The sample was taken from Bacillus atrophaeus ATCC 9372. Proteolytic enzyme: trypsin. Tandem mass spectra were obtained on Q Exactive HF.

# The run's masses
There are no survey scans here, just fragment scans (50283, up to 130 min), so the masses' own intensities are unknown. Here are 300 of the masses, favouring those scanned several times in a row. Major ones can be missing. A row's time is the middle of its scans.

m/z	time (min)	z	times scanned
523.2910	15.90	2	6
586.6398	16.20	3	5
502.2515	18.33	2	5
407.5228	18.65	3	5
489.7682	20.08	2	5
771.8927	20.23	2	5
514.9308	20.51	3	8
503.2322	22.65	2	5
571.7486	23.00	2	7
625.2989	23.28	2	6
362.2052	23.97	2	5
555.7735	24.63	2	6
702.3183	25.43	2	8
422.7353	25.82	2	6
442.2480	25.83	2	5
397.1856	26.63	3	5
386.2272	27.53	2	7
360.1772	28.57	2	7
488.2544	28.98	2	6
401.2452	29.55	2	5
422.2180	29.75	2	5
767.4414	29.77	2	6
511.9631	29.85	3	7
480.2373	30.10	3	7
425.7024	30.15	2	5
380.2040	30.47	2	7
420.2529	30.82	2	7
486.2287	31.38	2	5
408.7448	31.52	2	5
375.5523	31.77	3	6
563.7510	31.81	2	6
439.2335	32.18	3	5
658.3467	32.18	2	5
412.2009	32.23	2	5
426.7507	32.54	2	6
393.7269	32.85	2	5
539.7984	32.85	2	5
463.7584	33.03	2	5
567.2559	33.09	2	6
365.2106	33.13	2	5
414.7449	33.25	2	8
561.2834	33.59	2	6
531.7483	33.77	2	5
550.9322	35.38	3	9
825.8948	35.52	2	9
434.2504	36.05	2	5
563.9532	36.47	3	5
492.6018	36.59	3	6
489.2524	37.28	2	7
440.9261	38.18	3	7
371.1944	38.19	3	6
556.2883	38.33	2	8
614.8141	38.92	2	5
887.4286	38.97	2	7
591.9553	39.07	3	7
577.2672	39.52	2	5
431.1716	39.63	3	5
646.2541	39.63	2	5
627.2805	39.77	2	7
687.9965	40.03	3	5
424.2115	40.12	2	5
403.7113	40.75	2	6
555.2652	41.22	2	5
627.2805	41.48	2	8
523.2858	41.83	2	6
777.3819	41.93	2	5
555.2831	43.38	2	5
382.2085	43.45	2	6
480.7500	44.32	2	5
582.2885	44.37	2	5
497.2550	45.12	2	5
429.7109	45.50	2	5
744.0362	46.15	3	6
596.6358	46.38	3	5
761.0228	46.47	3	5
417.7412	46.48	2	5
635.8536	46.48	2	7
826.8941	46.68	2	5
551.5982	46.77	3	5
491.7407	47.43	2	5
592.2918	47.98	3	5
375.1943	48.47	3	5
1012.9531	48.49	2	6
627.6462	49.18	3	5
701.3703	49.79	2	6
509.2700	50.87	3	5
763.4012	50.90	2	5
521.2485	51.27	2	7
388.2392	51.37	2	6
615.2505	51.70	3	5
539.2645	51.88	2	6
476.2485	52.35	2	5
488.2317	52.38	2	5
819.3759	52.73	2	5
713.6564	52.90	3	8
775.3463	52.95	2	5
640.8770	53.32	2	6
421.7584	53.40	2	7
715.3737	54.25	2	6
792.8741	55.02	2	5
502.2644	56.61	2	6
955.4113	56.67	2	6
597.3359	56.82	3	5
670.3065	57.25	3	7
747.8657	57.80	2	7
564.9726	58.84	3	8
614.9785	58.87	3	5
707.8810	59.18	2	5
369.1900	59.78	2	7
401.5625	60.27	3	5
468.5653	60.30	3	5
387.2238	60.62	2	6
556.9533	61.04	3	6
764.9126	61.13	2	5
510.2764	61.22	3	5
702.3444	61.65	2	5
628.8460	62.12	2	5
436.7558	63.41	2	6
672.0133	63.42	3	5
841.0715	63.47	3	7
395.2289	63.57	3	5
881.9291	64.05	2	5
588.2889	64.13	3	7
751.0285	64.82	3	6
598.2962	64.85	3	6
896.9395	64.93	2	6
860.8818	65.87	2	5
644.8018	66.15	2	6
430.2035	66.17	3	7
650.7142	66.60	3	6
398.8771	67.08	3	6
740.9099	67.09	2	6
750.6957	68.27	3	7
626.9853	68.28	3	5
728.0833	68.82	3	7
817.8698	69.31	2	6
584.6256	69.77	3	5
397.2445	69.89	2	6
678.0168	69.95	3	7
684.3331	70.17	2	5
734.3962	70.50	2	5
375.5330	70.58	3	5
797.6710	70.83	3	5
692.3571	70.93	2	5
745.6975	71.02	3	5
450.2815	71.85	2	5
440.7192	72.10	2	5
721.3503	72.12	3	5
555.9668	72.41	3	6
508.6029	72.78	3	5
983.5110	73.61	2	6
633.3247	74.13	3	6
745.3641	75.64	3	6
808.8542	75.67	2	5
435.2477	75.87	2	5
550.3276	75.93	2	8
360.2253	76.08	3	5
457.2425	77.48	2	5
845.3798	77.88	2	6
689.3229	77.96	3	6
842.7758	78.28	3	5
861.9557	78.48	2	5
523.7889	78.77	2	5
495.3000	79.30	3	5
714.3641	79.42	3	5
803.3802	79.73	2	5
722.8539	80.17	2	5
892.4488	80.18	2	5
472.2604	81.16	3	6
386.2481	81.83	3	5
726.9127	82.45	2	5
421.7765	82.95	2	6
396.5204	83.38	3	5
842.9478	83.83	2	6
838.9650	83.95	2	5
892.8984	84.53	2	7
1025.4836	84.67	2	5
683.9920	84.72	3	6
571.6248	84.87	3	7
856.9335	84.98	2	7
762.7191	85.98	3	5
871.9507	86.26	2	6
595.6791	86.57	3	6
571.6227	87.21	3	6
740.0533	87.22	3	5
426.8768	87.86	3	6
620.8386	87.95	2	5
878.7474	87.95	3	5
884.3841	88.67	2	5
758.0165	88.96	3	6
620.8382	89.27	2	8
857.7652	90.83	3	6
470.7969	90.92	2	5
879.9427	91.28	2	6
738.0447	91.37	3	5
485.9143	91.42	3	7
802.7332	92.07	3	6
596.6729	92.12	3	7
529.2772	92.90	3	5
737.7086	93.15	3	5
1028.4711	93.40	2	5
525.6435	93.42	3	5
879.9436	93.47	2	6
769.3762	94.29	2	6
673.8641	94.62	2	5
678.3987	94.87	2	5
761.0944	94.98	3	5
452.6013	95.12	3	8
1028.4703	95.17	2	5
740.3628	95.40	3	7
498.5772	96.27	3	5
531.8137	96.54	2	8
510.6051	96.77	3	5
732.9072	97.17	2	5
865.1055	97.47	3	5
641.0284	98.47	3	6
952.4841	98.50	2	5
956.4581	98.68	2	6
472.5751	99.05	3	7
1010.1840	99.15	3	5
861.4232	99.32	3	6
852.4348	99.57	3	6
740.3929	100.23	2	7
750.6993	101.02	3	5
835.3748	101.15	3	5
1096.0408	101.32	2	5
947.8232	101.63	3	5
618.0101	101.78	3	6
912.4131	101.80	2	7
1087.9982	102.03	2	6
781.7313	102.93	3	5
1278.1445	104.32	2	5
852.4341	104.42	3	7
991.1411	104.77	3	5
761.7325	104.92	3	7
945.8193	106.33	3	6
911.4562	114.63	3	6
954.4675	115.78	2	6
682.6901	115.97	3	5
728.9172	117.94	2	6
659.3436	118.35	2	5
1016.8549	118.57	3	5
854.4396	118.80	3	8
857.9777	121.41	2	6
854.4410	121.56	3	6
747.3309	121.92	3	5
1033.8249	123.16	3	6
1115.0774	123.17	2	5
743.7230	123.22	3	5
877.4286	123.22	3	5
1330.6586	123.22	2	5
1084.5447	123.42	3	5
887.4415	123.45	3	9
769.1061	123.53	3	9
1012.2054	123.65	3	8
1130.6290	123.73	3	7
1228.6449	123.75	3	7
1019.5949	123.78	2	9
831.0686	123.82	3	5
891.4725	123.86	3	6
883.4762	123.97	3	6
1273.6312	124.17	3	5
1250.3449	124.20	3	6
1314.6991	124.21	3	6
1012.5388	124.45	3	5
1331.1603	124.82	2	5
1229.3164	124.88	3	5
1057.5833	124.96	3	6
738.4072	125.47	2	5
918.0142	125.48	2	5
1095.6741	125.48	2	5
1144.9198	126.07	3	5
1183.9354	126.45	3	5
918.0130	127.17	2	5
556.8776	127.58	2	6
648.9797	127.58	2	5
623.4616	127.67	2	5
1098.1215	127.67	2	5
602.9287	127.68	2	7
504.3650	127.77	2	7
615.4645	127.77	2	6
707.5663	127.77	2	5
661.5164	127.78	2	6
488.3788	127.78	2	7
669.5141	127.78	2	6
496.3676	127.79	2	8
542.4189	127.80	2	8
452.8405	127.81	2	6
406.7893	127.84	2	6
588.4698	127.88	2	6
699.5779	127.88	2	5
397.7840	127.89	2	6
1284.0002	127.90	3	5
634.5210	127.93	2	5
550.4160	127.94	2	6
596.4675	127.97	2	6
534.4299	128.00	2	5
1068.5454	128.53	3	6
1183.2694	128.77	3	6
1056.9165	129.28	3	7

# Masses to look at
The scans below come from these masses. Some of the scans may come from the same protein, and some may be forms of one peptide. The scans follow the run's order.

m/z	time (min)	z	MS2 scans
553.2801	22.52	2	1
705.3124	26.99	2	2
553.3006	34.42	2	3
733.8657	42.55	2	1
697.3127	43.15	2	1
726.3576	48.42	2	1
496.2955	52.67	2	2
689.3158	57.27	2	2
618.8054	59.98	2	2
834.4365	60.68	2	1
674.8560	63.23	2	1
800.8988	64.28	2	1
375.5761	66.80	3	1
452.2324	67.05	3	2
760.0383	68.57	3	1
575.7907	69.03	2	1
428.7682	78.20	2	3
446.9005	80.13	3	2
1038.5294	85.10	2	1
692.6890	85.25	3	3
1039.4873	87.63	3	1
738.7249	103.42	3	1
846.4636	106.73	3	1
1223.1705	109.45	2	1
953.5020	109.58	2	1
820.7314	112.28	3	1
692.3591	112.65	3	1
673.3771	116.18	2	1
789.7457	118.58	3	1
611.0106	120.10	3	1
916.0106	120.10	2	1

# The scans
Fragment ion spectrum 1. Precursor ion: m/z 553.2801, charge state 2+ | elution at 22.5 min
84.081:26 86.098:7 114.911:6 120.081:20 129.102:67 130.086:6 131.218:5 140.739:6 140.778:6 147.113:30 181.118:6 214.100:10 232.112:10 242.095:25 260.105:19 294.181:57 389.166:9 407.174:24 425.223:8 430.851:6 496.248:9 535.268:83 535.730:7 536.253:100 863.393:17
Leading candidate: none found

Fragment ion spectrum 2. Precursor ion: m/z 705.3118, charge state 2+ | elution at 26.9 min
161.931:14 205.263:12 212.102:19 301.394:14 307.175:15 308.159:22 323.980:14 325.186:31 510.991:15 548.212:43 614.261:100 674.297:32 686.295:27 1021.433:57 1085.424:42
Leading candidate: NPIGSENM[Oxidation]TGM[Oxidation]AR
Est. probability: 0.60
Peak identities:
161.931 14 ?
205.263 12 ?
212.102 19 b2
301.394 14 ?
307.175 15 b3-H2O
308.159 22 b3-NH3
323.980 14 ?
325.186 31 b3
510.991 15 ?
548.212 43 ?
614.261 100 ?
674.297 32 ?
686.295 27 ?
1021.433 57 y10-CH4SO
1085.424 42 y10

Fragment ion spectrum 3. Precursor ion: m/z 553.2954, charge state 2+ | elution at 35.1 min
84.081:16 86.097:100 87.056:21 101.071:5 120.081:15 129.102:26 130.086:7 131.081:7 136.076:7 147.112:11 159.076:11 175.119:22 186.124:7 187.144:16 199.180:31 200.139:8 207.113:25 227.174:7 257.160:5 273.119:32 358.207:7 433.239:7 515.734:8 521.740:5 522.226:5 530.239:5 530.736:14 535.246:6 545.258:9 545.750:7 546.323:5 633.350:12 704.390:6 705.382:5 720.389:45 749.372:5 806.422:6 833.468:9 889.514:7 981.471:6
Leading candidate: TGNISSLGTQK
Est. probability: 0.99
Peak identities:
84.081 16 K-NH3 immonium
86.097 100 L/I immonium
87.056 21 N immonium
101.071 5 Q immonium
120.081 15 ?
129.102 26 y1-H2O
130.086 7 y1-NH3
131.081 7 a2
136.076 7 ?
147.112 11 y1
159.076 11 b2
175.119 22 ?
186.124 7 ?
187.144 16 ?
199.180 31 ?
200.139 8 ?
207.113 25 ?
227.174 7 ?
257.160 5 y2-H2O
273.119 32 b3
358.207 7 y3-H2O
433.239 7 y4
515.734 8 ?
521.740 5 ?
522.226 5 ?
530.239 5 ?
530.736 14 ?
535.246 6 ?
545.258 9 ?
545.750 7 ?
546.323 5 y5
633.350 12 y6
704.390 6 ?
705.382 5 ?
720.389 45 y7
749.372 5 ?
806.422 6 ?
833.468 9 y8
889.514 7 ?
981.471 6 ?

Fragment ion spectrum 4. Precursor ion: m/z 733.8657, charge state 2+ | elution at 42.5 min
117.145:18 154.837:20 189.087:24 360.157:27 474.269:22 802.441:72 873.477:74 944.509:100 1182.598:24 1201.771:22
Leading candidate: TSGNYAASLQAQQK
Est. probability: 0.90
Peak identities:
117.145 18 ?
154.837 20 ?
189.087 24 b2
360.157 27 b4
474.269 22 y4
802.441 72 y7
873.477 74 y8
944.509 100 y9
1182.598 24 ?
1201.771 22 ?

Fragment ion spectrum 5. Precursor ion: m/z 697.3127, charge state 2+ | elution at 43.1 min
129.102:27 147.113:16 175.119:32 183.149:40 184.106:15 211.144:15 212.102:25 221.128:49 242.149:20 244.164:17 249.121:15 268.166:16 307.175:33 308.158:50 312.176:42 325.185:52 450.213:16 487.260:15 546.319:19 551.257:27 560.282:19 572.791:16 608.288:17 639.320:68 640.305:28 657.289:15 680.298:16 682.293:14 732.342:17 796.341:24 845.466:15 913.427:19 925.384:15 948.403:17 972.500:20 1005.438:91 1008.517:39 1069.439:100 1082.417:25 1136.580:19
Leading candidate: NPIGSENMTGM[Oxidation]AR
Est. probability: 0.99
Peak identities:
129.102 27 ?
147.113 16 ?
175.119 32 y1
183.149 40 ?
184.106 15 a2
211.144 15 ?
212.102 25 b2
221.128 49 ?
242.149 20 ?
244.164 17 ?
249.121 15 ?
268.166 16 int PIG
307.175 33 b3-H2O
308.158 50 b3-NH3
312.176 42 ?
325.185 52 b3
450.213 16 y4
487.260 15 y5-CH4SO
546.319 19 ?
551.257 27 y5
560.282 19 ?
572.791 16 ?
608.288 17 ?
639.320 68 ?
640.305 28 ?
657.289 15 ?
680.298 16 ?
682.293 14 y6
732.342 17 y7-CH4SO
796.341 24 y7
845.466 15 ?
913.427 19 ?
925.384 15 y8
948.403 17 ?
972.500 20 ?
1005.438 91 y10-CH4SO
1008.517 39 ?
1069.439 100 y10
1082.417 25 ?
1136.580 19 ?

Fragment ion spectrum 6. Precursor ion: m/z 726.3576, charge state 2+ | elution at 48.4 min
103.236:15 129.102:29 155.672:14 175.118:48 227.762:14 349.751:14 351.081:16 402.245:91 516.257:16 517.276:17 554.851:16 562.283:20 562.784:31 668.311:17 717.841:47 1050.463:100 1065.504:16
Leading candidate: VMRENASFDINR
Est. probability: 0.90
Peak identities:
103.236 15 ?
129.102 29 ?
155.672 14 ?
175.118 48 y1
227.762 14 ?
349.751 14 ?
351.081 16 ?
402.245 91 y3
516.257 16 b4
517.276 17 y4
554.851 16 ?
562.283 20 ?
562.784 31 ?
668.311 17 y11-NH3^2
717.841 47 prec-NH3^2
1050.463 100 b9
1065.504 16 ?

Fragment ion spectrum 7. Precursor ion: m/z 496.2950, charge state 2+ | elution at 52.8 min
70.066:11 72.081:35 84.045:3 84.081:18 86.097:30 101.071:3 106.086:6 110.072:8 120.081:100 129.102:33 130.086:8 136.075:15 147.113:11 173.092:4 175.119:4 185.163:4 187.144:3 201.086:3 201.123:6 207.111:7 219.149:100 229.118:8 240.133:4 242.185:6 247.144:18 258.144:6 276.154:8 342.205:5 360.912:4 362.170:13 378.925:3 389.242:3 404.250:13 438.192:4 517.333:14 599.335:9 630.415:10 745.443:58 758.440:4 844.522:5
Leading candidate: FVDIIKEK
Est. probability: 0.99
Peak identities:
70.066 11 ?
72.081 35 V immonium
84.045 3 E-H2O immonium
84.081 18 K-NH3 immonium
86.097 30 L/I immonium
101.071 3 ?
106.086 6 ?
110.072 8 ?
120.081 100 F immonium
129.102 33 y1-H2O
130.086 8 y1-NH3
136.075 15 ?
147.113 11 y1
173.092 4 ?
175.119 4 ?
185.163 4 ?
187.144 3 ?
201.086 3 ?
201.123 6 int DI-CO
207.111 7 ?
219.149 100 a2
229.118 8 int DI
240.133 4 ?
242.185 6 int IK
247.144 18 b2
258.144 6 y2-H2O
276.154 8 y2
342.205 5 ?
360.912 4 ?
362.170 13 b3
378.925 3 ?
389.242 3 ?
404.250 13 y3
438.192 4 ?
517.333 14 y4
599.335 9 ?
630.415 10 y5
745.443 58 y6
758.440 4 ?
844.522 5 ?

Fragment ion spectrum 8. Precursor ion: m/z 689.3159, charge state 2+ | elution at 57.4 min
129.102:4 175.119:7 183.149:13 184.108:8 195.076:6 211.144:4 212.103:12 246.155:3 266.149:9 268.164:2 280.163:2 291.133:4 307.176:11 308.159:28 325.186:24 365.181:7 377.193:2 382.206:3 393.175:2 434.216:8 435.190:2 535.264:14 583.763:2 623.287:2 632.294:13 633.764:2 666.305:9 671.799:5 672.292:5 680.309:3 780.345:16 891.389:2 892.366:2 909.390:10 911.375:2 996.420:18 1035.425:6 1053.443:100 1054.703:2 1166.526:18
Against scan 5, this peptide measures about 15.99 Da lighter. The peaks in common include that scan's b2, b3 and y1. Moved by the same mass: that scan's y4 to 434.216, y5 to 535.264, y6 to 666.305, y7 to 780.345, y8 to 909.390.
Leading candidate: NPIGSENMTGMAR
Est. probability: 0.99
Peak identities:
129.102 4 ?
175.119 7 y1
183.149 13 int PI-CO
184.108 8 a2
195.076 6 b2-NH3
211.144 4 int PI
212.103 12 b2
246.155 3 y2
266.149 9 ?
268.164 2 int PIG
280.163 2 ?
291.133 4 ?
307.176 11 b3-H2O
308.159 28 b3-NH3
325.186 24 b3
365.181 7 b4-NH3
377.193 2 y3
382.206 3 b4
393.175 2 ?
434.216 8 y4
435.190 2 ?
535.264 14 y5
583.763 2 y11^2
623.287 2 y12-H2O^2
632.294 13 y12^2
633.764 2 ?
666.305 9 y6
671.799 5 ?
672.292 5 ?
680.309 3 prec-H2O^2
780.345 16 y7
891.389 2 ?
892.366 2 y8-NH3
909.390 10 y8
911.375 2 ?
996.420 18 y9
1035.425 6 y10-H2O
1053.443 100 y10
1054.703 2 ?
1166.526 18 y11

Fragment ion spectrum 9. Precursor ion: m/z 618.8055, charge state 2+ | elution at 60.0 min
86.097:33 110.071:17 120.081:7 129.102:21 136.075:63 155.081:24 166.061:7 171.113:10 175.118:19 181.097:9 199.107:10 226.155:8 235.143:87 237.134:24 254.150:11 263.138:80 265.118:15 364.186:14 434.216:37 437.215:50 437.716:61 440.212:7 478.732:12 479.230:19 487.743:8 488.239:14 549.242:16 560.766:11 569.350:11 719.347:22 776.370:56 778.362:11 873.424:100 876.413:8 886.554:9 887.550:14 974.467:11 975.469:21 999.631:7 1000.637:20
Leading candidate: VYTPGVADVC[Carbamidomethyl]R
Est. probability: 0.99
Peak identities:
86.097 33 ?
110.071 17 ?
120.081 7 ?
129.102 21 ?
136.075 63 Y immonium
155.081 24 int PG
166.061 7 ?
171.113 10 int VA
175.118 19 y1
181.097 9 int TP-H2O
199.107 10 int TP
226.155 8 ?
235.143 87 a2
237.134 24 ?
254.150 11 int PGV
263.138 80 b2
265.118 15 int YT
364.186 14 b3
434.216 37 y3
437.215 50 y8^2
437.716 61 ?
440.212 7 int PGVAD
478.732 12 y9-H2O^2
479.230 19 y9-NH3^2
487.743 8 y9^2
488.239 14 ?
549.242 16 y4
560.766 11 ?
569.350 11 ?
719.347 22 y6
776.370 56 y7
778.362 11 ?
873.424 100 y8
876.413 8 ?
886.554 9 ?
887.550 14 ?
974.467 11 y9
975.469 21 ?
999.631 7 ?
1000.637 20 ?

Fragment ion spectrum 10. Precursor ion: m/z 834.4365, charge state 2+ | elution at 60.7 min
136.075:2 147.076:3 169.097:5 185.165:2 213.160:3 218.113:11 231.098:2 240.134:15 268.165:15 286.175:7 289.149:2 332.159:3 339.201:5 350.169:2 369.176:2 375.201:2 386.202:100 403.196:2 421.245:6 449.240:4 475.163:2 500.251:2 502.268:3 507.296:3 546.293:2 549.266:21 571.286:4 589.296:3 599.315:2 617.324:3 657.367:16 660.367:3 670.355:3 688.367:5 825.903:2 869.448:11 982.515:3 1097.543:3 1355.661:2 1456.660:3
Leading candidate: TPFGRRTYAIGGNEK picked at isotope +1
Est. probability: 0.60
Peak identities:
136.075 2 Y immonium
147.076 3 ?
169.097 5 ?
185.165 2 ?
213.160 3 ?
218.113 11 ?
231.098 2 ?
240.134 15 ?
268.165 15 ?
286.175 7 ?
289.149 2 ?
332.159 3 ?
339.201 5 ?
350.169 2 ?
369.176 2 ?
375.201 2 a4
386.202 100 ?
403.196 2 b4
421.245 6 ?
449.240 4 ?
475.163 2 ?
500.251 2 ?
502.268 3 ?
507.296 3 ?
546.293 2 ?
549.266 21 ?
571.286 4 ?
589.296 3 ?
599.315 2 y6-H2O
617.324 3 y6
657.367 16 ?
660.367 3 ?
670.355 3 y7-H2O
688.367 5 y7
825.903 2 ?
869.448 11 ?
982.515 3 ?
1097.543 3 ?
1355.661 2 ?
1456.660 3 ?

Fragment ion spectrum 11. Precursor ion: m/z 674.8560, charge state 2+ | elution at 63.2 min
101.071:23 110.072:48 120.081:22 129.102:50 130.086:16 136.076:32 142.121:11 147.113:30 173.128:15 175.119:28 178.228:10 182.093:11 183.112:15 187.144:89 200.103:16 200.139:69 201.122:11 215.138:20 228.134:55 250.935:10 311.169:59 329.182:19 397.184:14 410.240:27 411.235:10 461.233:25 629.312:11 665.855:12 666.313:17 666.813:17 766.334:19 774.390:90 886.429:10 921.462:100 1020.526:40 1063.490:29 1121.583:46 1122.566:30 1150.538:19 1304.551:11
Leading candidate: NLTVFPENMKR
Est. probability: 0.99
Peak identities:
101.071 23 ?
110.072 48 ?
120.081 22 F immonium
129.102 50 ?
130.086 16 ?
136.076 32 ?
142.121 11 ?
147.113 30 ?
173.128 15 int TV-CO
175.119 28 y1
178.228 10 ?
182.093 11 ?
183.112 15 int TV-H2O
187.144 89 int LT-CO
200.103 16 ?
200.139 69 a2
201.122 11 int TV
215.138 20 int LT
228.134 55 b2
250.935 10 ?
311.169 59 b3-H2O
329.182 19 b3
397.184 14 ?
410.240 27 b4-H2O
411.235 10 ?
461.233 25 y7^2
629.312 11 ?
665.855 12 prec-H2O^2
666.313 17 ?
666.813 17 ?
766.334 19 ?
774.390 90 y6
886.429 10 ?
921.462 100 y7
1020.526 40 y8
1063.490 29 ?
1121.583 46 y9
1122.566 30 ?
1150.538 19 ?
1304.551 11 ?

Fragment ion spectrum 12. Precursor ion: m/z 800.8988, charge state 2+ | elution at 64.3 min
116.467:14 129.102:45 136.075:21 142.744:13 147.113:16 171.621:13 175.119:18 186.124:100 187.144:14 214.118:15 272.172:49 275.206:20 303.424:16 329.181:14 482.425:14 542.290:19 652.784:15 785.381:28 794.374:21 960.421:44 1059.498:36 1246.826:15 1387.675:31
Leading candidate: NVTNLVEYDYDKK
Est. probability: 0.90
Peak identities:
116.467 14 ?
129.102 45 y1-H2O
136.075 21 Y immonium
142.744 13 ?
147.113 16 y1
171.621 13 ?
175.119 18 ?
186.124 100 a2
187.144 14 ?
214.118 15 b2
272.172 49 ?
275.206 20 y2
303.424 16 ?
329.181 14 int TNL
482.425 14 ?
542.290 19 b5
652.784 15 ?
785.381 28 ?
794.374 21 ?
960.421 44 y7
1059.498 36 y8
1246.826 15 ?
1387.675 31 y11

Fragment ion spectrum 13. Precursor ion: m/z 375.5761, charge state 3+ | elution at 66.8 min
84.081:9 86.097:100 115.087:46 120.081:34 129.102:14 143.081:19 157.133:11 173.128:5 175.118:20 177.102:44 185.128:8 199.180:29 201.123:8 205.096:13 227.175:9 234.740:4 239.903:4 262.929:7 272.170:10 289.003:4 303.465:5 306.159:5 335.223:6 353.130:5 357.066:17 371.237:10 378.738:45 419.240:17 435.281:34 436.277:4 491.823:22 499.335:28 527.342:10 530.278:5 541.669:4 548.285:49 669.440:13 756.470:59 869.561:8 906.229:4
Leading candidate: AALISGIKVPR
Est. probability: 0.99
Peak identities:
84.081 9 K-NH3 immonium
86.097 100 L/I immonium
115.087 46 a2
120.081 34 ?
129.102 14 ?
143.081 19 b2
157.133 11 int AL-CO
173.128 5 int IS-CO
175.118 20 y1
177.102 44 ?
185.128 8 int AL
199.180 29 int LI-CO
201.123 8 int IS
205.096 13 ?
227.175 9 int LI
234.740 4 ?
239.903 4 ?
262.929 7 ?
272.170 10 y2
289.003 4 ?
303.465 5 ?
306.159 5 ?
335.223 6 y6^2
353.130 5 ?
357.066 17 ?
371.237 10 y3
378.738 45 y7^2
419.240 17 ?
435.281 34 y8^2
436.277 4 ?
491.823 22 y9^2
499.335 28 y4
527.342 10 y10^2
530.278 5 ?
541.669 4 ?
548.285 49 ?
669.440 13 y6
756.470 59 y7
869.561 8 y8
906.229 4 ?

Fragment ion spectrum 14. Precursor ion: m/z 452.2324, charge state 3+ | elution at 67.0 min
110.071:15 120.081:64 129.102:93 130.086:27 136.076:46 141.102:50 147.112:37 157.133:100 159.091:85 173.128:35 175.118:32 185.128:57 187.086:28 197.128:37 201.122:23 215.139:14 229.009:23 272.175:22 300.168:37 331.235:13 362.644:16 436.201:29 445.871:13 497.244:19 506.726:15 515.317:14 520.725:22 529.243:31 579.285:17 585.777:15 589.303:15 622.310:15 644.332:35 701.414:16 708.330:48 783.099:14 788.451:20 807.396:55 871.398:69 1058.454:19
Leading candidate: LALWYEEM[Oxidation]KR
Est. probability: 0.99
Peak identities:
110.071 15 ?
120.081 64 ?
129.102 93 ?
130.086 27 ?
136.076 46 Y immonium
141.102 50 ?
147.112 37 ?
157.133 100 a2
159.091 85 W immonium
173.128 35 ?
175.118 32 y1
185.128 57 b2
187.086 28 ?
197.128 37 ?
201.122 23 ?
215.139 14 ?
229.009 23 ?
272.175 22 int LW-CO
300.168 37 int LW
331.235 13 ?
362.644 16 ?
436.201 29 y6^2
445.871 13 ?
497.244 19 y7-CH4SO^2
506.726 15 ?
515.317 14 ?
520.725 22 y7-NH3^2
529.243 31 y7^2
579.285 17 y4
585.777 15 y8^2
589.303 15 ?
622.310 15 ?
644.332 35 y5-CH4SO
701.414 16 ?
708.330 48 y5
783.099 14 ?
788.451 20 ?
807.396 55 y6-CH4SO
871.398 69 y6
1058.454 19 ?

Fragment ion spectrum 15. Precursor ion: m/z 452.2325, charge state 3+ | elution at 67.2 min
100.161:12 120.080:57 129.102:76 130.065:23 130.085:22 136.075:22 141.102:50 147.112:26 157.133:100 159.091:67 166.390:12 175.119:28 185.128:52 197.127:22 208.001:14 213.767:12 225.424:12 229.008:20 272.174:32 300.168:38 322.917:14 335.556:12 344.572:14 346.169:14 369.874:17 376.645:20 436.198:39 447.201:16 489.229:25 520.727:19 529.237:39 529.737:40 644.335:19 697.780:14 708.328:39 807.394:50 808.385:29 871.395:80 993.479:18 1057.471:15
The same precursor as scan 14 and at about the same time. The peaks in common include scan 14's b2, y1, y5, y6, y6^2 and y7^2.
Leading candidate: LALWYEEM[Oxidation]KR
Est. probability: 0.99
Peak identities:
100.161 12 ?
120.080 57 ?
129.102 76 ?
130.065 23 ?
130.085 22 ?
136.075 22 Y immonium
141.102 50 ?
147.112 26 ?
157.133 100 a2
159.091 67 W immonium
166.390 12 ?
175.119 28 y1
185.128 52 b2
197.127 22 ?
208.001 14 ?
213.767 12 ?
225.424 12 ?
229.008 20 ?
272.174 32 int LW-CO
300.168 38 int LW
322.917 14 ?
335.556 12 ?
344.572 14 ?
346.169 14 ?
369.874 17 ?
376.645 20 ?
436.198 39 y6^2
447.201 16 ?
489.229 25 ?
520.727 19 y7-NH3^2
529.237 39 y7^2
529.737 40 y7^2 iso1
644.335 19 y5-CH4SO
697.780 14 ?
708.328 39 y5
807.394 50 y6-CH4SO
808.385 29 ?
871.395 80 y6
993.479 18 y7-CH4SO
1057.471 15 y7

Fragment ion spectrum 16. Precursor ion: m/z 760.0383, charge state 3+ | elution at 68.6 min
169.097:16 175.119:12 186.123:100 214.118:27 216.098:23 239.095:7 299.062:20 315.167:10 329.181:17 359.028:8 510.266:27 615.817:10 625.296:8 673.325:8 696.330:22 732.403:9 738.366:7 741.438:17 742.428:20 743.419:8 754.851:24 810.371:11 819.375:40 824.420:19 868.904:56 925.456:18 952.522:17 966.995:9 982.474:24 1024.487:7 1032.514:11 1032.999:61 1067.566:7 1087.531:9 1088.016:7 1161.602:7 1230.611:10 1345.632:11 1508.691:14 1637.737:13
Relative to scan 12, this peptide measures about 677.31 Da heavier. Recurring here: that scan's b2. Shifted by that mass: that scan's y1 to 824.420 (y7 here), y2 to 952.522 (y8 here), y7 to 1637.737 (y13 here).
Leading candidate: NVTNLVEYDYDKKADAYTR
Est. probability: 0.99
Peak identities:
169.097 16 ?
175.119 12 y1
186.123 100 a2
214.118 27 b2
216.098 23 int TN
239.095 7 ?
299.062 20 ?
315.167 10 b3
329.181 17 int TNL
359.028 8 ?
510.266 27 y4
615.817 10 y10^2
625.296 8 y5
673.325 8 y11^2
696.330 22 y6
732.403 9 ?
738.366 7 ?
741.438 17 ?
742.428 20 ?
743.419 8 ?
754.851 24 y12^2
810.371 11 y13-H2O^2
819.375 40 y13^2
824.420 19 y7
868.904 56 y14^2
925.456 18 y15^2
952.522 17 y8
966.995 9 ?
982.474 24 y16^2
1024.487 7 y17-NH3^2
1032.514 11 ?
1032.999 61 y17^2
1067.566 7 y9
1087.531 9 ?
1088.016 7 ?
1161.602 7 ?
1230.611 10 y10
1345.632 11 y11
1508.691 14 y12
1637.737 13 y13

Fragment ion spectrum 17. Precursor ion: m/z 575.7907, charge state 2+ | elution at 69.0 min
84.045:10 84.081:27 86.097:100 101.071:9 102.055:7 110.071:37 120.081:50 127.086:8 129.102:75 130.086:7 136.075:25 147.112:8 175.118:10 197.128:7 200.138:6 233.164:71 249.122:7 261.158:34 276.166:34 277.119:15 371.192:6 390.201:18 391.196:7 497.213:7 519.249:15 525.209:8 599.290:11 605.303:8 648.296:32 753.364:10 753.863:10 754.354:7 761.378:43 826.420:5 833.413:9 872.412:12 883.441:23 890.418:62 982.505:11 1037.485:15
Leading candidate: IFEIEQDTR
Est. probability: 0.99
Peak identities:
84.045 10 E-H2O immonium
84.081 27 ?
86.097 100 L/I immonium
101.071 9 Q immonium
102.055 7 E immonium
110.071 37 ?
120.081 50 F immonium
127.086 8 ?
129.102 75 ?
130.086 7 ?
136.075 25 ?
147.112 8 ?
175.118 10 y1
197.128 7 ?
200.138 6 ?
233.164 71 a2
249.122 7 int FE-CO
261.158 34 b2
276.166 34 y2
277.119 15 int FE
371.192 6 int IEQ
390.201 18 b3
391.196 7 y3
497.213 7 ?
519.249 15 y4
525.209 8 ?
599.290 11 ?
605.303 8 ?
648.296 32 y5
753.364 10 ?
753.863 10 ?
754.354 7 ?
761.378 43 y6
826.420 5 ?
833.413 9 ?
872.412 12 y7-H2O
883.441 23 ?
890.418 62 y7
982.505 11 ?
1037.485 15 y8
Probable second peptide in the scan: AKQEFHVGNLYFNR, 3+, precursor 574.96. Ions: b2 = 200.138, y4 = 599.290, y6 = 826.420, y7 = 883.441, y8 = 982.505

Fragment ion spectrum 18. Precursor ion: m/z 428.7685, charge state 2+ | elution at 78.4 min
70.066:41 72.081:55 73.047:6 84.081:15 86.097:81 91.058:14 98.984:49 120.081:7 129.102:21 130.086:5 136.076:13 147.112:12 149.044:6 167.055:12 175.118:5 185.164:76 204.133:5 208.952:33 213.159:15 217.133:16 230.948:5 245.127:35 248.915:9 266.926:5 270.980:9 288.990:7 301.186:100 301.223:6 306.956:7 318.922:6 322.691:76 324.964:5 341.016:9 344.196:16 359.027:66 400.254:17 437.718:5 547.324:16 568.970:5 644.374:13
Leading candidate: VLPFVPGK
Est. probability: 0.99
Peak identities:
70.066 41 P immonium
72.081 55 V immonium
73.047 6 ?
84.081 15 K-NH3 immonium
86.097 81 L/I immonium
91.058 14 ?
98.984 49 ?
120.081 7 F immonium
129.102 21 y1-H2O
130.086 5 y1-NH3
136.076 13 ?
147.112 12 y1
149.044 6 ?
167.055 12 ?
175.118 5 ?
185.164 76 a2
204.133 5 y2
208.952 33 ?
213.159 15 b2
217.133 16 int PF-CO
230.948 5 ?
245.127 35 int PF
248.915 9 ?
266.926 5 ?
270.980 9 ?
288.990 7 ?
301.186 100 y3
301.223 6 ?
306.956 7 ?
318.922 6 ?
322.691 76 y6^2
324.964 5 ?
341.016 9 ?
344.196 16 int PFV
359.027 66 ?
400.254 17 y4
437.718 5 ?
547.324 16 y5
568.970 5 ?
644.374 13 y6

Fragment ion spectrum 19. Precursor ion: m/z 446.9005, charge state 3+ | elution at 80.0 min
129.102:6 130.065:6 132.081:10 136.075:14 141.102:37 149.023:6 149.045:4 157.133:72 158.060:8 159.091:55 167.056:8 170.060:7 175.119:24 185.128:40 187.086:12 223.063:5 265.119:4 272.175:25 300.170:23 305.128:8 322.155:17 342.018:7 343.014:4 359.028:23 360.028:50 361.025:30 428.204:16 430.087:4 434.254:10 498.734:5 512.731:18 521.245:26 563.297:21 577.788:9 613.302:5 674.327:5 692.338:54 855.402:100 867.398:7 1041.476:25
Relative to scan 14, the neutral mass is about 16.00 Da lighter. Shared peaks include that scan's b2 and y1. Shifted by that mass, divided by the ion's charge: scan 14's y4 to 563.297, y5 to 692.338, y6 to 855.402, y6^2 to 428.204, y7^2 to 521.245.
Leading candidate: LALWYEEMKR
Est. probability: 0.99
Peak identities:
129.102 6 ?
130.065 6 ?
132.081 10 ?
136.075 14 Y immonium
141.102 37 ?
149.023 6 ?
149.045 4 ?
157.133 72 a2
158.060 8 ?
159.091 55 W immonium
167.056 8 ?
170.060 7 ?
175.119 24 y1
185.128 40 b2
187.086 12 ?
223.063 5 ?
265.119 4 ?
272.175 25 int LW-CO
300.170 23 int LW
305.128 8 ?
322.155 17 ?
342.018 7 ?
343.014 4 ?
359.028 23 ?
360.028 50 ?
361.025 30 ?
428.204 16 y6^2
430.087 4 ?
434.254 10 y3
498.734 5 ?
512.731 18 y7-NH3^2
521.245 26 y7^2
563.297 21 y4
577.788 9 y8^2
613.302 5 y9^2
674.327 5 y5-H2O
692.338 54 y5
855.402 100 y6
867.398 7 ?
1041.476 25 y7

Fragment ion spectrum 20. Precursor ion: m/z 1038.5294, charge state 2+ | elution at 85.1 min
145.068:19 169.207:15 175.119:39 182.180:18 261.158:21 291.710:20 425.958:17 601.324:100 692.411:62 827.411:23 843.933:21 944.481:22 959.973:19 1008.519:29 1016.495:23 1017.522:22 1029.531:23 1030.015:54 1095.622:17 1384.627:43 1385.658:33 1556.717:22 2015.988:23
Leading candidate: IFEIEQDTRHDVVAFTR
Est. probability: 0.90
Peak identities:
145.068 19 ?
169.207 15 ?
175.119 39 y1
182.180 18 ?
261.158 21 b2
291.710 20 ?
425.958 17 ?
601.324 100 y10^2
692.411 62 y6
827.411 23 b14^2
843.933 21 y14^2
944.481 22 y8
959.973 19 ?
1008.519 29 ?
1016.495 23 ?
1017.522 22 ?
1029.531 23 prec-H2O^2
1030.015 54 prec-NH3^2
1095.622 17 ?
1384.627 43 b11
1385.658 33 ?
1556.717 22 y13-NH3
2015.988 23 ?

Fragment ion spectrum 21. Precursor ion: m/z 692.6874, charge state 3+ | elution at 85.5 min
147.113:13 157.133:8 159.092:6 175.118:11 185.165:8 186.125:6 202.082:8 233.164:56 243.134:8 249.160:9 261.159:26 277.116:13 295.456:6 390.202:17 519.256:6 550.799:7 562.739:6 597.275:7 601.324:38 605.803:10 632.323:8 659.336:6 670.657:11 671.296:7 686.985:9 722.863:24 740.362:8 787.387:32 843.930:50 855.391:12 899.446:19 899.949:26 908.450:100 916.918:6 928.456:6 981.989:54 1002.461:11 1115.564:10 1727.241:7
The same neutral mass as scan 20, in a different charge state and at about the same time. Shared peaks include that scan's b2, y1, y10^2 and y14^2.
Leading candidate: IFEIEQDTRHDVVAFTR
Est. probability: 0.99
Peak identities:
147.113 13 ?
157.133 8 ?
159.092 6 ?
175.118 11 y1
185.165 8 ?
186.125 6 ?
202.082 8 ?
233.164 56 a2
243.134 8 int EI
249.160 9 ?
261.159 26 b2
277.116 13 int FE
295.456 6 ?
390.202 17 b3
519.256 6 ?
550.799 7 y9^2
562.739 6 ?
597.275 7 ?
601.324 38 y10^2
605.803 10 ?
632.323 8 b5
659.336 6 ?
670.657 11 ?
671.296 7 ?
686.985 9 ?
722.863 24 y12^2
740.362 8 ?
787.387 32 y13^2
843.930 50 y14^2
855.391 12 ?
899.446 19 y15-H2O^2
899.949 26 y15-H2O^2 iso1
908.450 100 y15^2
916.918 6 ?
928.456 6 ?
981.989 54 y16^2
1002.461 11 ?
1115.564 10 ?
1727.241 7 ?

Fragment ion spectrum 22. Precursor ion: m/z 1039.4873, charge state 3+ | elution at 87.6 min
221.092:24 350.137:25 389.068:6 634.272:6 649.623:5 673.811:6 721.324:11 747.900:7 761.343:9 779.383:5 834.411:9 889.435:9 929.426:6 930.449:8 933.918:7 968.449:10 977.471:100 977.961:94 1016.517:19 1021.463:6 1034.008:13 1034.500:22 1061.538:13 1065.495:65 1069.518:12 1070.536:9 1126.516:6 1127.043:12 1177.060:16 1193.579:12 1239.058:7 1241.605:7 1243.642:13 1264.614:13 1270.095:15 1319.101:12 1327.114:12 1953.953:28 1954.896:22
Leading candidate: GYELN[Deamidated]GETNALPFQTSEAKPSNESYNVR
Est. probability: 0.60
Competing matches: GYELNGETNALPFQTSEAKPSNESYNVR picked at isotope +1 (prob. 0.25)
Peak identities under the best match:
221.092 24 b2
350.137 25 b3
389.068 6 ?
634.272 6 ?
649.623 5 ?
673.811 6 ?
721.324 11 ?
747.900 7 ?
761.343 9 ?
779.383 5 ?
834.411 9 ?
889.435 9 ?
929.426 6 ?
930.449 8 ?
933.918 7 ?
968.449 10 y8
977.471 100 y17^2
977.961 94 ?
1016.517 19 ?
1021.463 6 ?
1034.008 13 y18^2
1034.500 22 y18^2 iso1
1061.538 13 ?
1065.495 65 y9
1069.518 12 y19^2
1070.536 9 ?
1126.516 6 ?
1127.043 12 ?
1177.060 16 y21^2
1193.579 12 y10
1239.058 7 ?
1241.605 7 y22^2
1243.642 13 ?
1264.614 13 y11
1270.095 15 y23^2
1319.101 12 y24-NH3^2
1327.114 12 ?
1953.953 28 y17
1954.896 22 ?

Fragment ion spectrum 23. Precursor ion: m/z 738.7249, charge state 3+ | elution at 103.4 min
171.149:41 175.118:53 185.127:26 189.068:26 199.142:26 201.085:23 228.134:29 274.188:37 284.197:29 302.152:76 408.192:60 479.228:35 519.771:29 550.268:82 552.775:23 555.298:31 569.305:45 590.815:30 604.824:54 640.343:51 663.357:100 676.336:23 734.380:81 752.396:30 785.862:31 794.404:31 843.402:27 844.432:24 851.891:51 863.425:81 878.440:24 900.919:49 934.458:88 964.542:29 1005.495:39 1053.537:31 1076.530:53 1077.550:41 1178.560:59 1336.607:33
Leading candidate: SKVINHDMLVAAAEAIAAC[Carbamidomethyl]TK picked at isotope +1
Est. probability: 0.90
Peak identities:
171.149 41 ?
175.118 53 ?
185.127 26 int AI
189.068 26 ?
199.142 26 ?
201.085 23 int AE
228.134 29 int IN
274.188 37 ?
284.197 29 int LVA
302.152 76 ?
408.192 60 y3
479.228 35 y4
519.771 29 b9^2
550.268 82 y5
552.775 23 ?
555.298 31 ?
569.305 45 b10^2
590.815 30 ?
604.824 54 b11^2
640.343 51 b12^2
663.357 100 y6
676.336 23 ?
734.380 81 y7
752.396 30 ?
785.862 31 ?
794.404 31 b7
843.402 27 ?
844.432 24 ?
851.891 51 ?
863.425 81 y8
878.440 24 ?
900.919 49 ?
934.458 88 y9
964.542 29 ?
1005.495 39 y10
1053.537 31 ?
1076.530 53 y11
1077.550 41 ?
1178.560 59 ?
1336.607 33 ?

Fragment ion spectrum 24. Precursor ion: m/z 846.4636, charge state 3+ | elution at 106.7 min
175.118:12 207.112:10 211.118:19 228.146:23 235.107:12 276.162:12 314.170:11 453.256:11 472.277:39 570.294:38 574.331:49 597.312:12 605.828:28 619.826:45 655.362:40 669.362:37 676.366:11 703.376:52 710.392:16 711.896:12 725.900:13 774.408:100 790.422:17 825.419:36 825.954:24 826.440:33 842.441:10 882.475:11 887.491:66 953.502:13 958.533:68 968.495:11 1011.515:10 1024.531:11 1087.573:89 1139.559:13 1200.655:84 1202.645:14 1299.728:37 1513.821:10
Leading candidate: ARPQSGLDKADVVIEALAEGQITR
Est. probability: 0.99
Peak identities:
175.118 12 y1
207.112 10 ?
211.118 19 b2-NH3
228.146 23 b2
235.107 12 ?
276.162 12 y2
314.170 11 int DVV
453.256 11 b4
472.277 39 ?
570.294 38 b11^2
574.331 49 y5
597.312 12 b6
605.828 28 ?
619.826 45 b12^2
655.362 40 ?
669.362 37 b13^2
676.366 11 ?
703.376 52 y6
710.392 16 b7
711.896 12 ?
725.900 13 b14^2
774.408 100 y7
790.422 17 b15^2
825.419 36 b8
825.954 24 b16^2
826.440 33 ?
842.441 10 ?
882.475 11 b17^2
887.491 66 y8
953.502 13 b9
958.533 68 y9
968.495 11 ?
1011.515 10 ?
1024.531 11 ?
1087.573 89 y10
1139.559 13 b11
1200.655 84 y11
1202.645 14 ?
1299.728 37 y12
1513.821 10 y14

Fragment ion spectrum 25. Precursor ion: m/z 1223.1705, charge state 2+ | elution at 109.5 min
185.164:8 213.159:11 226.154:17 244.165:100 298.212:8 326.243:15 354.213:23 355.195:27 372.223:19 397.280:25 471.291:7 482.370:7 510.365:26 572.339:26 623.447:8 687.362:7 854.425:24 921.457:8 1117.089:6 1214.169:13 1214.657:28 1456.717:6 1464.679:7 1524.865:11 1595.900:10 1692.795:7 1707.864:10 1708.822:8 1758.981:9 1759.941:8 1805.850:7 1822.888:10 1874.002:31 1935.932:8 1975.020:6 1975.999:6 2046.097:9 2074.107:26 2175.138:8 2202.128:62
Leading candidate: VLLALIDTGLTREEAYDTVQPK
Est. probability: 0.99
Peak identities:
185.164 8 a2
213.159 11 b2
226.154 17 y2-H2O
244.165 100 y2
298.212 8 int LLA
326.243 15 b3
354.213 23 y3-H2O
355.195 27 y3-NH3
372.223 19 y3
397.280 25 b4
471.291 7 y4
482.370 7 a5
510.365 26 b5
572.339 26 y5
623.447 8 b6
687.362 7 y6
854.425 24 y15^2
921.457 8 y8
1117.089 6 y20^2
1214.169 13 prec-H2O^2
1214.657 28 prec-NH3^2
1456.717 6 ?
1464.679 7 ?
1524.865 11 b14
1595.900 10 b15
1692.795 7 ?
1707.864 10 y15
1708.822 8 ?
1758.981 9 b16
1759.941 8 ?
1805.850 7 y16-NH3
1822.888 10 y16
1874.002 31 b17
1935.932 8 y17
1975.020 6 b18
1975.999 6 ?
2046.097 9 a19
2074.107 26 b19
2175.138 8 ?
2202.128 62 b20

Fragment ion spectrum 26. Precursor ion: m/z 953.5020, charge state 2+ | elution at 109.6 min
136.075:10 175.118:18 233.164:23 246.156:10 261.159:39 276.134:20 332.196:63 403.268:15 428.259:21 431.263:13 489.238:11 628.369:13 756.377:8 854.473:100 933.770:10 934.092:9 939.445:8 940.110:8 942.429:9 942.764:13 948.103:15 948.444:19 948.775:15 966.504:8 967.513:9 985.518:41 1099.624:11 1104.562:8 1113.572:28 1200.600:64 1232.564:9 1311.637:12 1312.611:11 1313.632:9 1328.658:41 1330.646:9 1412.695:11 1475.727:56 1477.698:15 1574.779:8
Leading candidate: FLAVFQSQMPETVGPVR
Est. probability: 0.99
Peak identities:
136.075 10 ?
175.118 18 y1
233.164 23 a2
246.156 10 ?
261.159 39 b2
276.134 20 int FQ
332.196 63 b3
403.268 15 a4
428.259 21 y4
431.263 13 b4
489.238 11 ?
628.369 13 y6
756.377 8 ?
854.473 100 y8
933.770 10 ?
934.092 9 ?
939.445 8 ?
940.110 8 ?
942.429 9 ?
942.764 13 ?
948.103 15 ?
948.444 19 ?
948.775 15 ?
966.504 8 ?
967.513 9 ?
985.518 41 y9
1099.624 11 ?
1104.562 8 ?
1113.572 28 y10
1200.600 64 y11
1232.564 9 ?
1311.637 12 y12-NH3
1312.611 11 ?
1313.632 9 ?
1328.658 41 y12
1330.646 9 ?
1412.695 11 ?
1475.727 56 y13
1477.698 15 ?
1574.779 8 y14

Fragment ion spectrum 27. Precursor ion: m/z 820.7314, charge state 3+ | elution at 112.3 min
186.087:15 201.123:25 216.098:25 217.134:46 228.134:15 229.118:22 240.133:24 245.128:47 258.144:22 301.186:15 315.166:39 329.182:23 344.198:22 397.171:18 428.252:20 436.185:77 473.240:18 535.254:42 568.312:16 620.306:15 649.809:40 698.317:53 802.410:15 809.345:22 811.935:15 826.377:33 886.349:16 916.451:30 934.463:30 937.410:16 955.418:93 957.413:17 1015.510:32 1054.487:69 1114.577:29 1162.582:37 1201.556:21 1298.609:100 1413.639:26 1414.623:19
Leading candidate: ISGAVGTYANIDPFVEQYVC[Carbamidomethyl]EK
Est. probability: 0.99
Peak identities:
186.087 15 int AN
201.123 25 b2
216.098 25 int SGA
217.134 46 int PF-CO
228.134 15 int NI
229.118 22 int ID
240.133 24 b3-H2O
245.128 47 int PF
258.144 22 b3
301.186 15 a4
315.166 39 int SGAV
329.182 23 b4
344.198 22 int PFV
397.171 18 ?
428.252 20 b5
436.185 77 y3
473.240 18 int IDPF
535.254 42 y4
568.312 16 b7-H2O
620.306 15 ?
649.809 40 y10^2
698.317 53 y5
802.410 15 b9-H2O
809.345 22 y6-NH3
811.935 15 ?
826.377 33 y6
886.349 16 ?
916.451 30 b10-H2O
934.463 30 b10
937.410 16 y7-H2O
955.418 93 y7
957.413 17 ?
1015.510 32 ?
1054.487 69 y8
1114.577 29 ?
1162.582 37 b12
1201.556 21 y9
1298.609 100 y10
1413.639 26 y11
1414.623 19 ?

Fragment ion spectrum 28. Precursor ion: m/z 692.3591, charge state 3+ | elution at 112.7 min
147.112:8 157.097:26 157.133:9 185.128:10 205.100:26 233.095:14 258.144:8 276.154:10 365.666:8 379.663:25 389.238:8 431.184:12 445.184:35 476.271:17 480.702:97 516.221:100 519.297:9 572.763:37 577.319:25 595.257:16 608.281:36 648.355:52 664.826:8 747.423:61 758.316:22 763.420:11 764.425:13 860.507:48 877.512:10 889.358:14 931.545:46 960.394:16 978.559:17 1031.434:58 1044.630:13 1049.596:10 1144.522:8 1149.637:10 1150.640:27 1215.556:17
Leading candidate: DRHADYMAALALVATSIEK
Est. probability: 0.99
Peak identities:
147.112 8 y1
157.097 26 ?
157.133 9 int AL-CO
185.128 10 int AL
205.100 26 b3^2
233.095 14 ?
258.144 8 y2-H2O
276.154 10 y2
365.666 8 ?
379.663 25 b6^2
389.238 8 y3
431.184 12 ?
445.184 35 b7^2
476.271 17 y4
480.702 97 b8^2
516.221 100 b9^2
519.297 9 ?
572.763 37 b10^2
577.319 25 y5
595.257 16 b5
608.281 36 b11^2
648.355 52 y6
664.826 8 b12^2
747.423 61 y7
758.316 22 b6
763.420 11 ?
764.425 13 ?
860.507 48 y8
877.512 10 ?
889.358 14 b7
931.545 46 y9
960.394 16 b8
978.559 17 ?
1031.434 58 b9
1044.630 13 y10
1049.596 10 ?
1144.522 8 b10
1149.637 10 ?
1150.640 27 ?
1215.556 17 b11

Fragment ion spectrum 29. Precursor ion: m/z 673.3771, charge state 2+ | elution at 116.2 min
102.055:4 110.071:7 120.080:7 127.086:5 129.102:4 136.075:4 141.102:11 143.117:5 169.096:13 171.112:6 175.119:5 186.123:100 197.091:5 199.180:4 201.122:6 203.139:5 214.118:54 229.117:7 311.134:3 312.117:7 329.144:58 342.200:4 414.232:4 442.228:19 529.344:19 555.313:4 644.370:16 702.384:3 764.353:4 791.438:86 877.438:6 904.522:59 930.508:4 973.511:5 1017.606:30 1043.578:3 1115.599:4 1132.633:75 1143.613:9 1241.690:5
Leading candidate: NVDLIFDRLGLA
Est. probability: 0.99
Peak identities:
102.055 4 ?
110.071 7 ?
120.080 7 F immonium
127.086 5 ?
129.102 4 ?
136.075 4 ?
141.102 11 ?
143.117 5 int LG-CO
169.096 13 ?
171.112 6 int LG
175.119 5 ?
186.123 100 a2
197.091 5 b2-NH3
199.180 4 ?
201.122 6 int DL-CO
203.139 5 y2
214.118 54 b2
229.117 7 int DL
311.134 3 b3-H2O
312.117 7 b3-NH3
329.144 58 b3
342.200 4 int DLI
414.232 4 a4
442.228 19 b4
529.344 19 y5
555.313 4 b5
644.370 16 y6
702.384 3 b6
764.353 4 ?
791.438 86 y7
877.438 6 ?
904.522 59 y8
930.508 4 ?
973.511 5 b8
1017.606 30 y9
1043.578 3 ?
1115.599 4 y10-NH3
1132.633 75 y10
1143.613 9 b10
1241.690 5 ?

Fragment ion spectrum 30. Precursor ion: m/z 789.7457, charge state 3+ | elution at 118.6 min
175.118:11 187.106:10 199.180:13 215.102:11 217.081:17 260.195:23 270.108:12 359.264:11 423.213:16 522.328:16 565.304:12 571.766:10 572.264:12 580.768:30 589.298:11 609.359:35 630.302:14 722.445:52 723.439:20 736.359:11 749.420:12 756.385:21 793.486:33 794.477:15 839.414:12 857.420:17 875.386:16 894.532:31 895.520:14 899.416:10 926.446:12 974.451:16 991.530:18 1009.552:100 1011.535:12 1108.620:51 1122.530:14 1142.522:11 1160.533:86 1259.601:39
Leading candidate: WVHYGLTSTDVVDTALSYVLK
Est. probability: 0.99
Peak identities:
175.118 11 ?
187.106 10 int DV-CO
199.180 13 ?
215.102 11 int DV
217.081 17 int TD
260.195 23 y2
270.108 12 ?
359.264 11 y3
423.213 16 b3
522.328 16 y4
565.304 12 ?
571.766 10 b10-H2O^2
572.264 12 b10-H2O^2 iso1
580.768 30 b10^2
589.298 11 ?
609.359 35 y5
630.302 14 b11^2
722.445 52 y6
723.439 20 ?
736.359 11 ?
749.420 12 ?
756.385 21 b6
793.486 33 y7
794.477 15 ?
839.414 12 b7-H2O
857.420 17 b7
875.386 16 ?
894.532 31 y8
895.520 14 ?
899.416 10 ?
926.446 12 b8-H2O
974.451 16 ?
991.530 18 y9-H2O
1009.552 100 y9
1011.535 12 ?
1108.620 51 y10
1122.530 14 ?
1142.522 11 b10-H2O
1160.533 86 b10
1259.601 39 b11

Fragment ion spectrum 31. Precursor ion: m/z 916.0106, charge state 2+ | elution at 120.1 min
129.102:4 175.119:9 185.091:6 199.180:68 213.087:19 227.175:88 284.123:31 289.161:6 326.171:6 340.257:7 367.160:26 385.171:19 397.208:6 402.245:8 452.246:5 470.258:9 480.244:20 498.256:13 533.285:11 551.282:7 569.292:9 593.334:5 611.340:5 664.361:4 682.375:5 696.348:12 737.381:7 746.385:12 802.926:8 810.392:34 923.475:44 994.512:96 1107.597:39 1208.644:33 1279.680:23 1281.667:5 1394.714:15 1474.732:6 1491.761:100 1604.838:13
Leading candidate: IILPDATIALNYMLNR
Est. probability: 0.99
Peak identities:
129.102 4 ?
175.119 9 y1
185.091 6 int PD-CO
199.180 68 a2
213.087 19 int PD
227.175 88 b2
284.123 31 int PDA
289.161 6 y2
326.171 6 int LPD
340.257 7 b3
367.160 26 ?
385.171 19 int PDAT
397.208 6 int LPDA
402.245 8 y3
452.246 5 ?
470.258 9 ?
480.244 20 ?
498.256 13 int PDATI
533.285 11 y4
551.282 7 ?
569.292 9 int PDATIA
593.334 5 ?
611.340 5 ?
664.361 4 ?
682.375 5 ?
696.348 12 y5
737.381 7 y13-H2O^2
746.385 12 y13^2
802.926 8 y14^2
810.392 34 y6
923.475 44 y7
994.512 96 y8
1107.597 39 y9
1208.644 33 y10
1279.680 23 y11
1281.667 5 ?
1394.714 15 y12
1474.732 6 y13-NH3
1491.761 100 y13
1604.838 13 y14

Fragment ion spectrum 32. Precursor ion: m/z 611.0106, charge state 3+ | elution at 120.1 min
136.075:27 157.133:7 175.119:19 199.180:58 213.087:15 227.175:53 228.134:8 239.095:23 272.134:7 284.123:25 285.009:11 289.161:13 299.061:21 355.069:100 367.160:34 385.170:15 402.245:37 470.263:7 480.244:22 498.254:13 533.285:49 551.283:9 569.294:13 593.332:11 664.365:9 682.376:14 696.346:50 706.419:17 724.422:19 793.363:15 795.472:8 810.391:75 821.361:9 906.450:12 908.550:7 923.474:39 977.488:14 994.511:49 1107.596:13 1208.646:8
The same neutral mass as scan 31, at another charge and at about the same time. Shared peaks include scan 31's y3, y4, y5, y6, y7, y8, y9 and y10.
Leading candidate: IILPDATIALNYMLNR
Est. probability: 0.99
Peak identities:
136.075 27 Y immonium
157.133 7 ?
175.119 19 y1
199.180 58 a2
213.087 15 int PD
227.175 53 b2
228.134 8 int LN
239.095 23 ?
272.134 7 y2-NH3
284.123 25 int PDA
285.009 11 ?
289.161 13 y2
299.061 21 ?
355.069 100 ?
367.160 34 ?
385.170 15 int PDAT
402.245 37 y3
470.263 7 ?
480.244 22 ?
498.254 13 int PDATI
533.285 49 y4
551.283 9 ?
569.294 13 int PDATIA
593.332 11 ?
664.365 9 ?
682.376 14 ?
696.346 50 y5
706.419 17 b7-H2O
724.422 19 b7
793.363 15 y6-NH3
795.472 8 ?
810.391 75 y6
821.361 9 ?
906.450 12 y7-NH3
908.550 7 b9
923.474 39 y7
977.488 14 y8-NH3
994.511 49 y8
1107.596 13 y9
1208.646 8 y10

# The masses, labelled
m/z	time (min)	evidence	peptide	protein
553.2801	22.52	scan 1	unknown	-
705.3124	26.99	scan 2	NPIGSENM[Oxidation]TGM[Oxidation]AR (uncertain)	Adenylosuccinate lyase (A0ABM5LTJ1), if the peptide is right
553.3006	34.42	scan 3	TGNISSLGTQK	Gluconate permease (A0ABM5M2V7)
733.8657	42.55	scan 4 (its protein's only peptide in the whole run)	TSGNYAASLQAQQK	Branched-chain-amino-acid aminotransferase (A0ABM5M403) (rests on one peptide)
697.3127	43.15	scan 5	NPIGSENMTGM[Oxidation]AR	Adenylosuccinate lyase (A0ABM5LTJ1)
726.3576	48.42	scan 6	VMRENASFDINR	Adenylosuccinate lyase (A0ABM5LTJ1)
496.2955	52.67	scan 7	FVDIIKEK	Adenylosuccinate lyase (A0ABM5LTJ1)
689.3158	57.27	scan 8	NPIGSENMTGMAR	Adenylosuccinate lyase (A0ABM5LTJ1)
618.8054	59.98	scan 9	VYTPGVADVC[Carbamidomethyl]R	NAD-dependent malic enzyme (Conversion of malate into pyruvate) (A0ABN3ZAC8)
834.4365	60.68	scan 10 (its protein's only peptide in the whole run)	TPFGRRTYAIGGNEK picked at isotope +1 (uncertain)	Ribose ABC transporter permease (A0ABM5M1Y2), if the peptide is right (rests on one peptide)
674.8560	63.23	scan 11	NLTVFPENMKR	Adenylosuccinate lyase (A0ABM5LTJ1)
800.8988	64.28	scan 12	NVTNLVEYDYDKK	Lipoprotein (A0ABM5LTM9)
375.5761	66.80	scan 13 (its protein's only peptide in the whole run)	AALISGIKVPR	Ribose ABC transporter permease (A0ABM5M1Y2) (rests on one peptide)
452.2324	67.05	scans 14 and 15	LALWYEEM[Oxidation]KR	Adenylosuccinate lyase (A0ABM5LTJ1)
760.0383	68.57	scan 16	NVTNLVEYDYDKKADAYTR	Lipoprotein (A0ABM5LTM9)
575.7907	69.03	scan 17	IFEIEQDTR	Adenylosuccinate lyase (A0ABM5LTJ1)
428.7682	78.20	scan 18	VLPFVPGK	Lipoprotein (A0ABM5LTM9)
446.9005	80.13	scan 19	LALWYEEMKR	Adenylosuccinate lyase (A0ABM5LTJ1)
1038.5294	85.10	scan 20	IFEIEQDTRHDVVAFTR	Adenylosuccinate lyase (A0ABM5LTJ1)
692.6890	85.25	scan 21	IFEIEQDTRHDVVAFTR	Adenylosuccinate lyase (A0ABM5LTJ1)
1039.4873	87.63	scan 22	GYELN[Deamidated]GETNALPFQTSEAKPSNESYNVR (uncertain)	Lipoprotein (A0ABM5LTM9)
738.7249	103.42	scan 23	SKVINHDMLVAAAEAIAAC[Carbamidomethyl]TK picked at isotope +1	NAD-dependent malic enzyme (Conversion of malate into pyruvate) (A0ABN3ZAC8)
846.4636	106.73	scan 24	ARPQSGLDKADVVIEALAEGQITR	Lipoprotein (A0ABM5LTM9)
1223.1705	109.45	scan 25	VLLALIDTGLTREEAYDTVQPK	Adenylosuccinate lyase (A0ABM5LTJ1)
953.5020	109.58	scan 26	FLAVFQSQMPETVGPVR	Lipoprotein (A0ABM5LTM9)
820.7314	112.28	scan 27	ISGAVGTYANIDPFVEQYVC[Carbamidomethyl]EK	Adenylosuccinate lyase (A0ABM5LTJ1)
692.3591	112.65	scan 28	DRHADYMAALALVATSIEK	Adenylosuccinate lyase (A0ABM5LTJ1)
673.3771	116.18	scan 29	NVDLIFDRLGLA	Adenylosuccinate lyase (A0ABM5LTJ1)
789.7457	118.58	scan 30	WVHYGLTSTDVVDTALSYVLK	Adenylosuccinate lyase (A0ABM5LTJ1)
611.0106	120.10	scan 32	IILPDATIALNYMLNR	Adenylosuccinate lyase (A0ABM5LTJ1)
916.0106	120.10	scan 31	IILPDATIALNYMLNR	Adenylosuccinate lyase (A0ABM5LTJ1)

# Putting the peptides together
- Scans 5, 6, 7, 8, 11, 14, 15, 17, 19, 20, 21, 25, 27, 28, 29, 30, 31 and 32: 13 peptides of Adenylosuccinate lyase (BATR1942_00745, A0ABM5LTJ1). These scans cover residues 47-75, 87-107, 120-127, 154-163, 180-201, 217-235, 270-282, 311-326, 333-343, 357-378 and 420-431 of its 431 residues. Scan 2 may belong here too.
- Scans 9 and 23: 2 peptides of NAD-dependent malic enzyme (Conversion of malate into pyruvate) (BATR1942_10060, A0ABN3ZAC8). These scans cover residues 111-121 and 389-409 of its 439 residues.
- Scans 12, 16, 18, 22, 24 and 26: 6 peptides of Lipoprotein (BATR1942_00815, A0ABM5LTM9). These scans cover residues 62-102, 177-204, 211-229 and 304-311 of its 331 residues.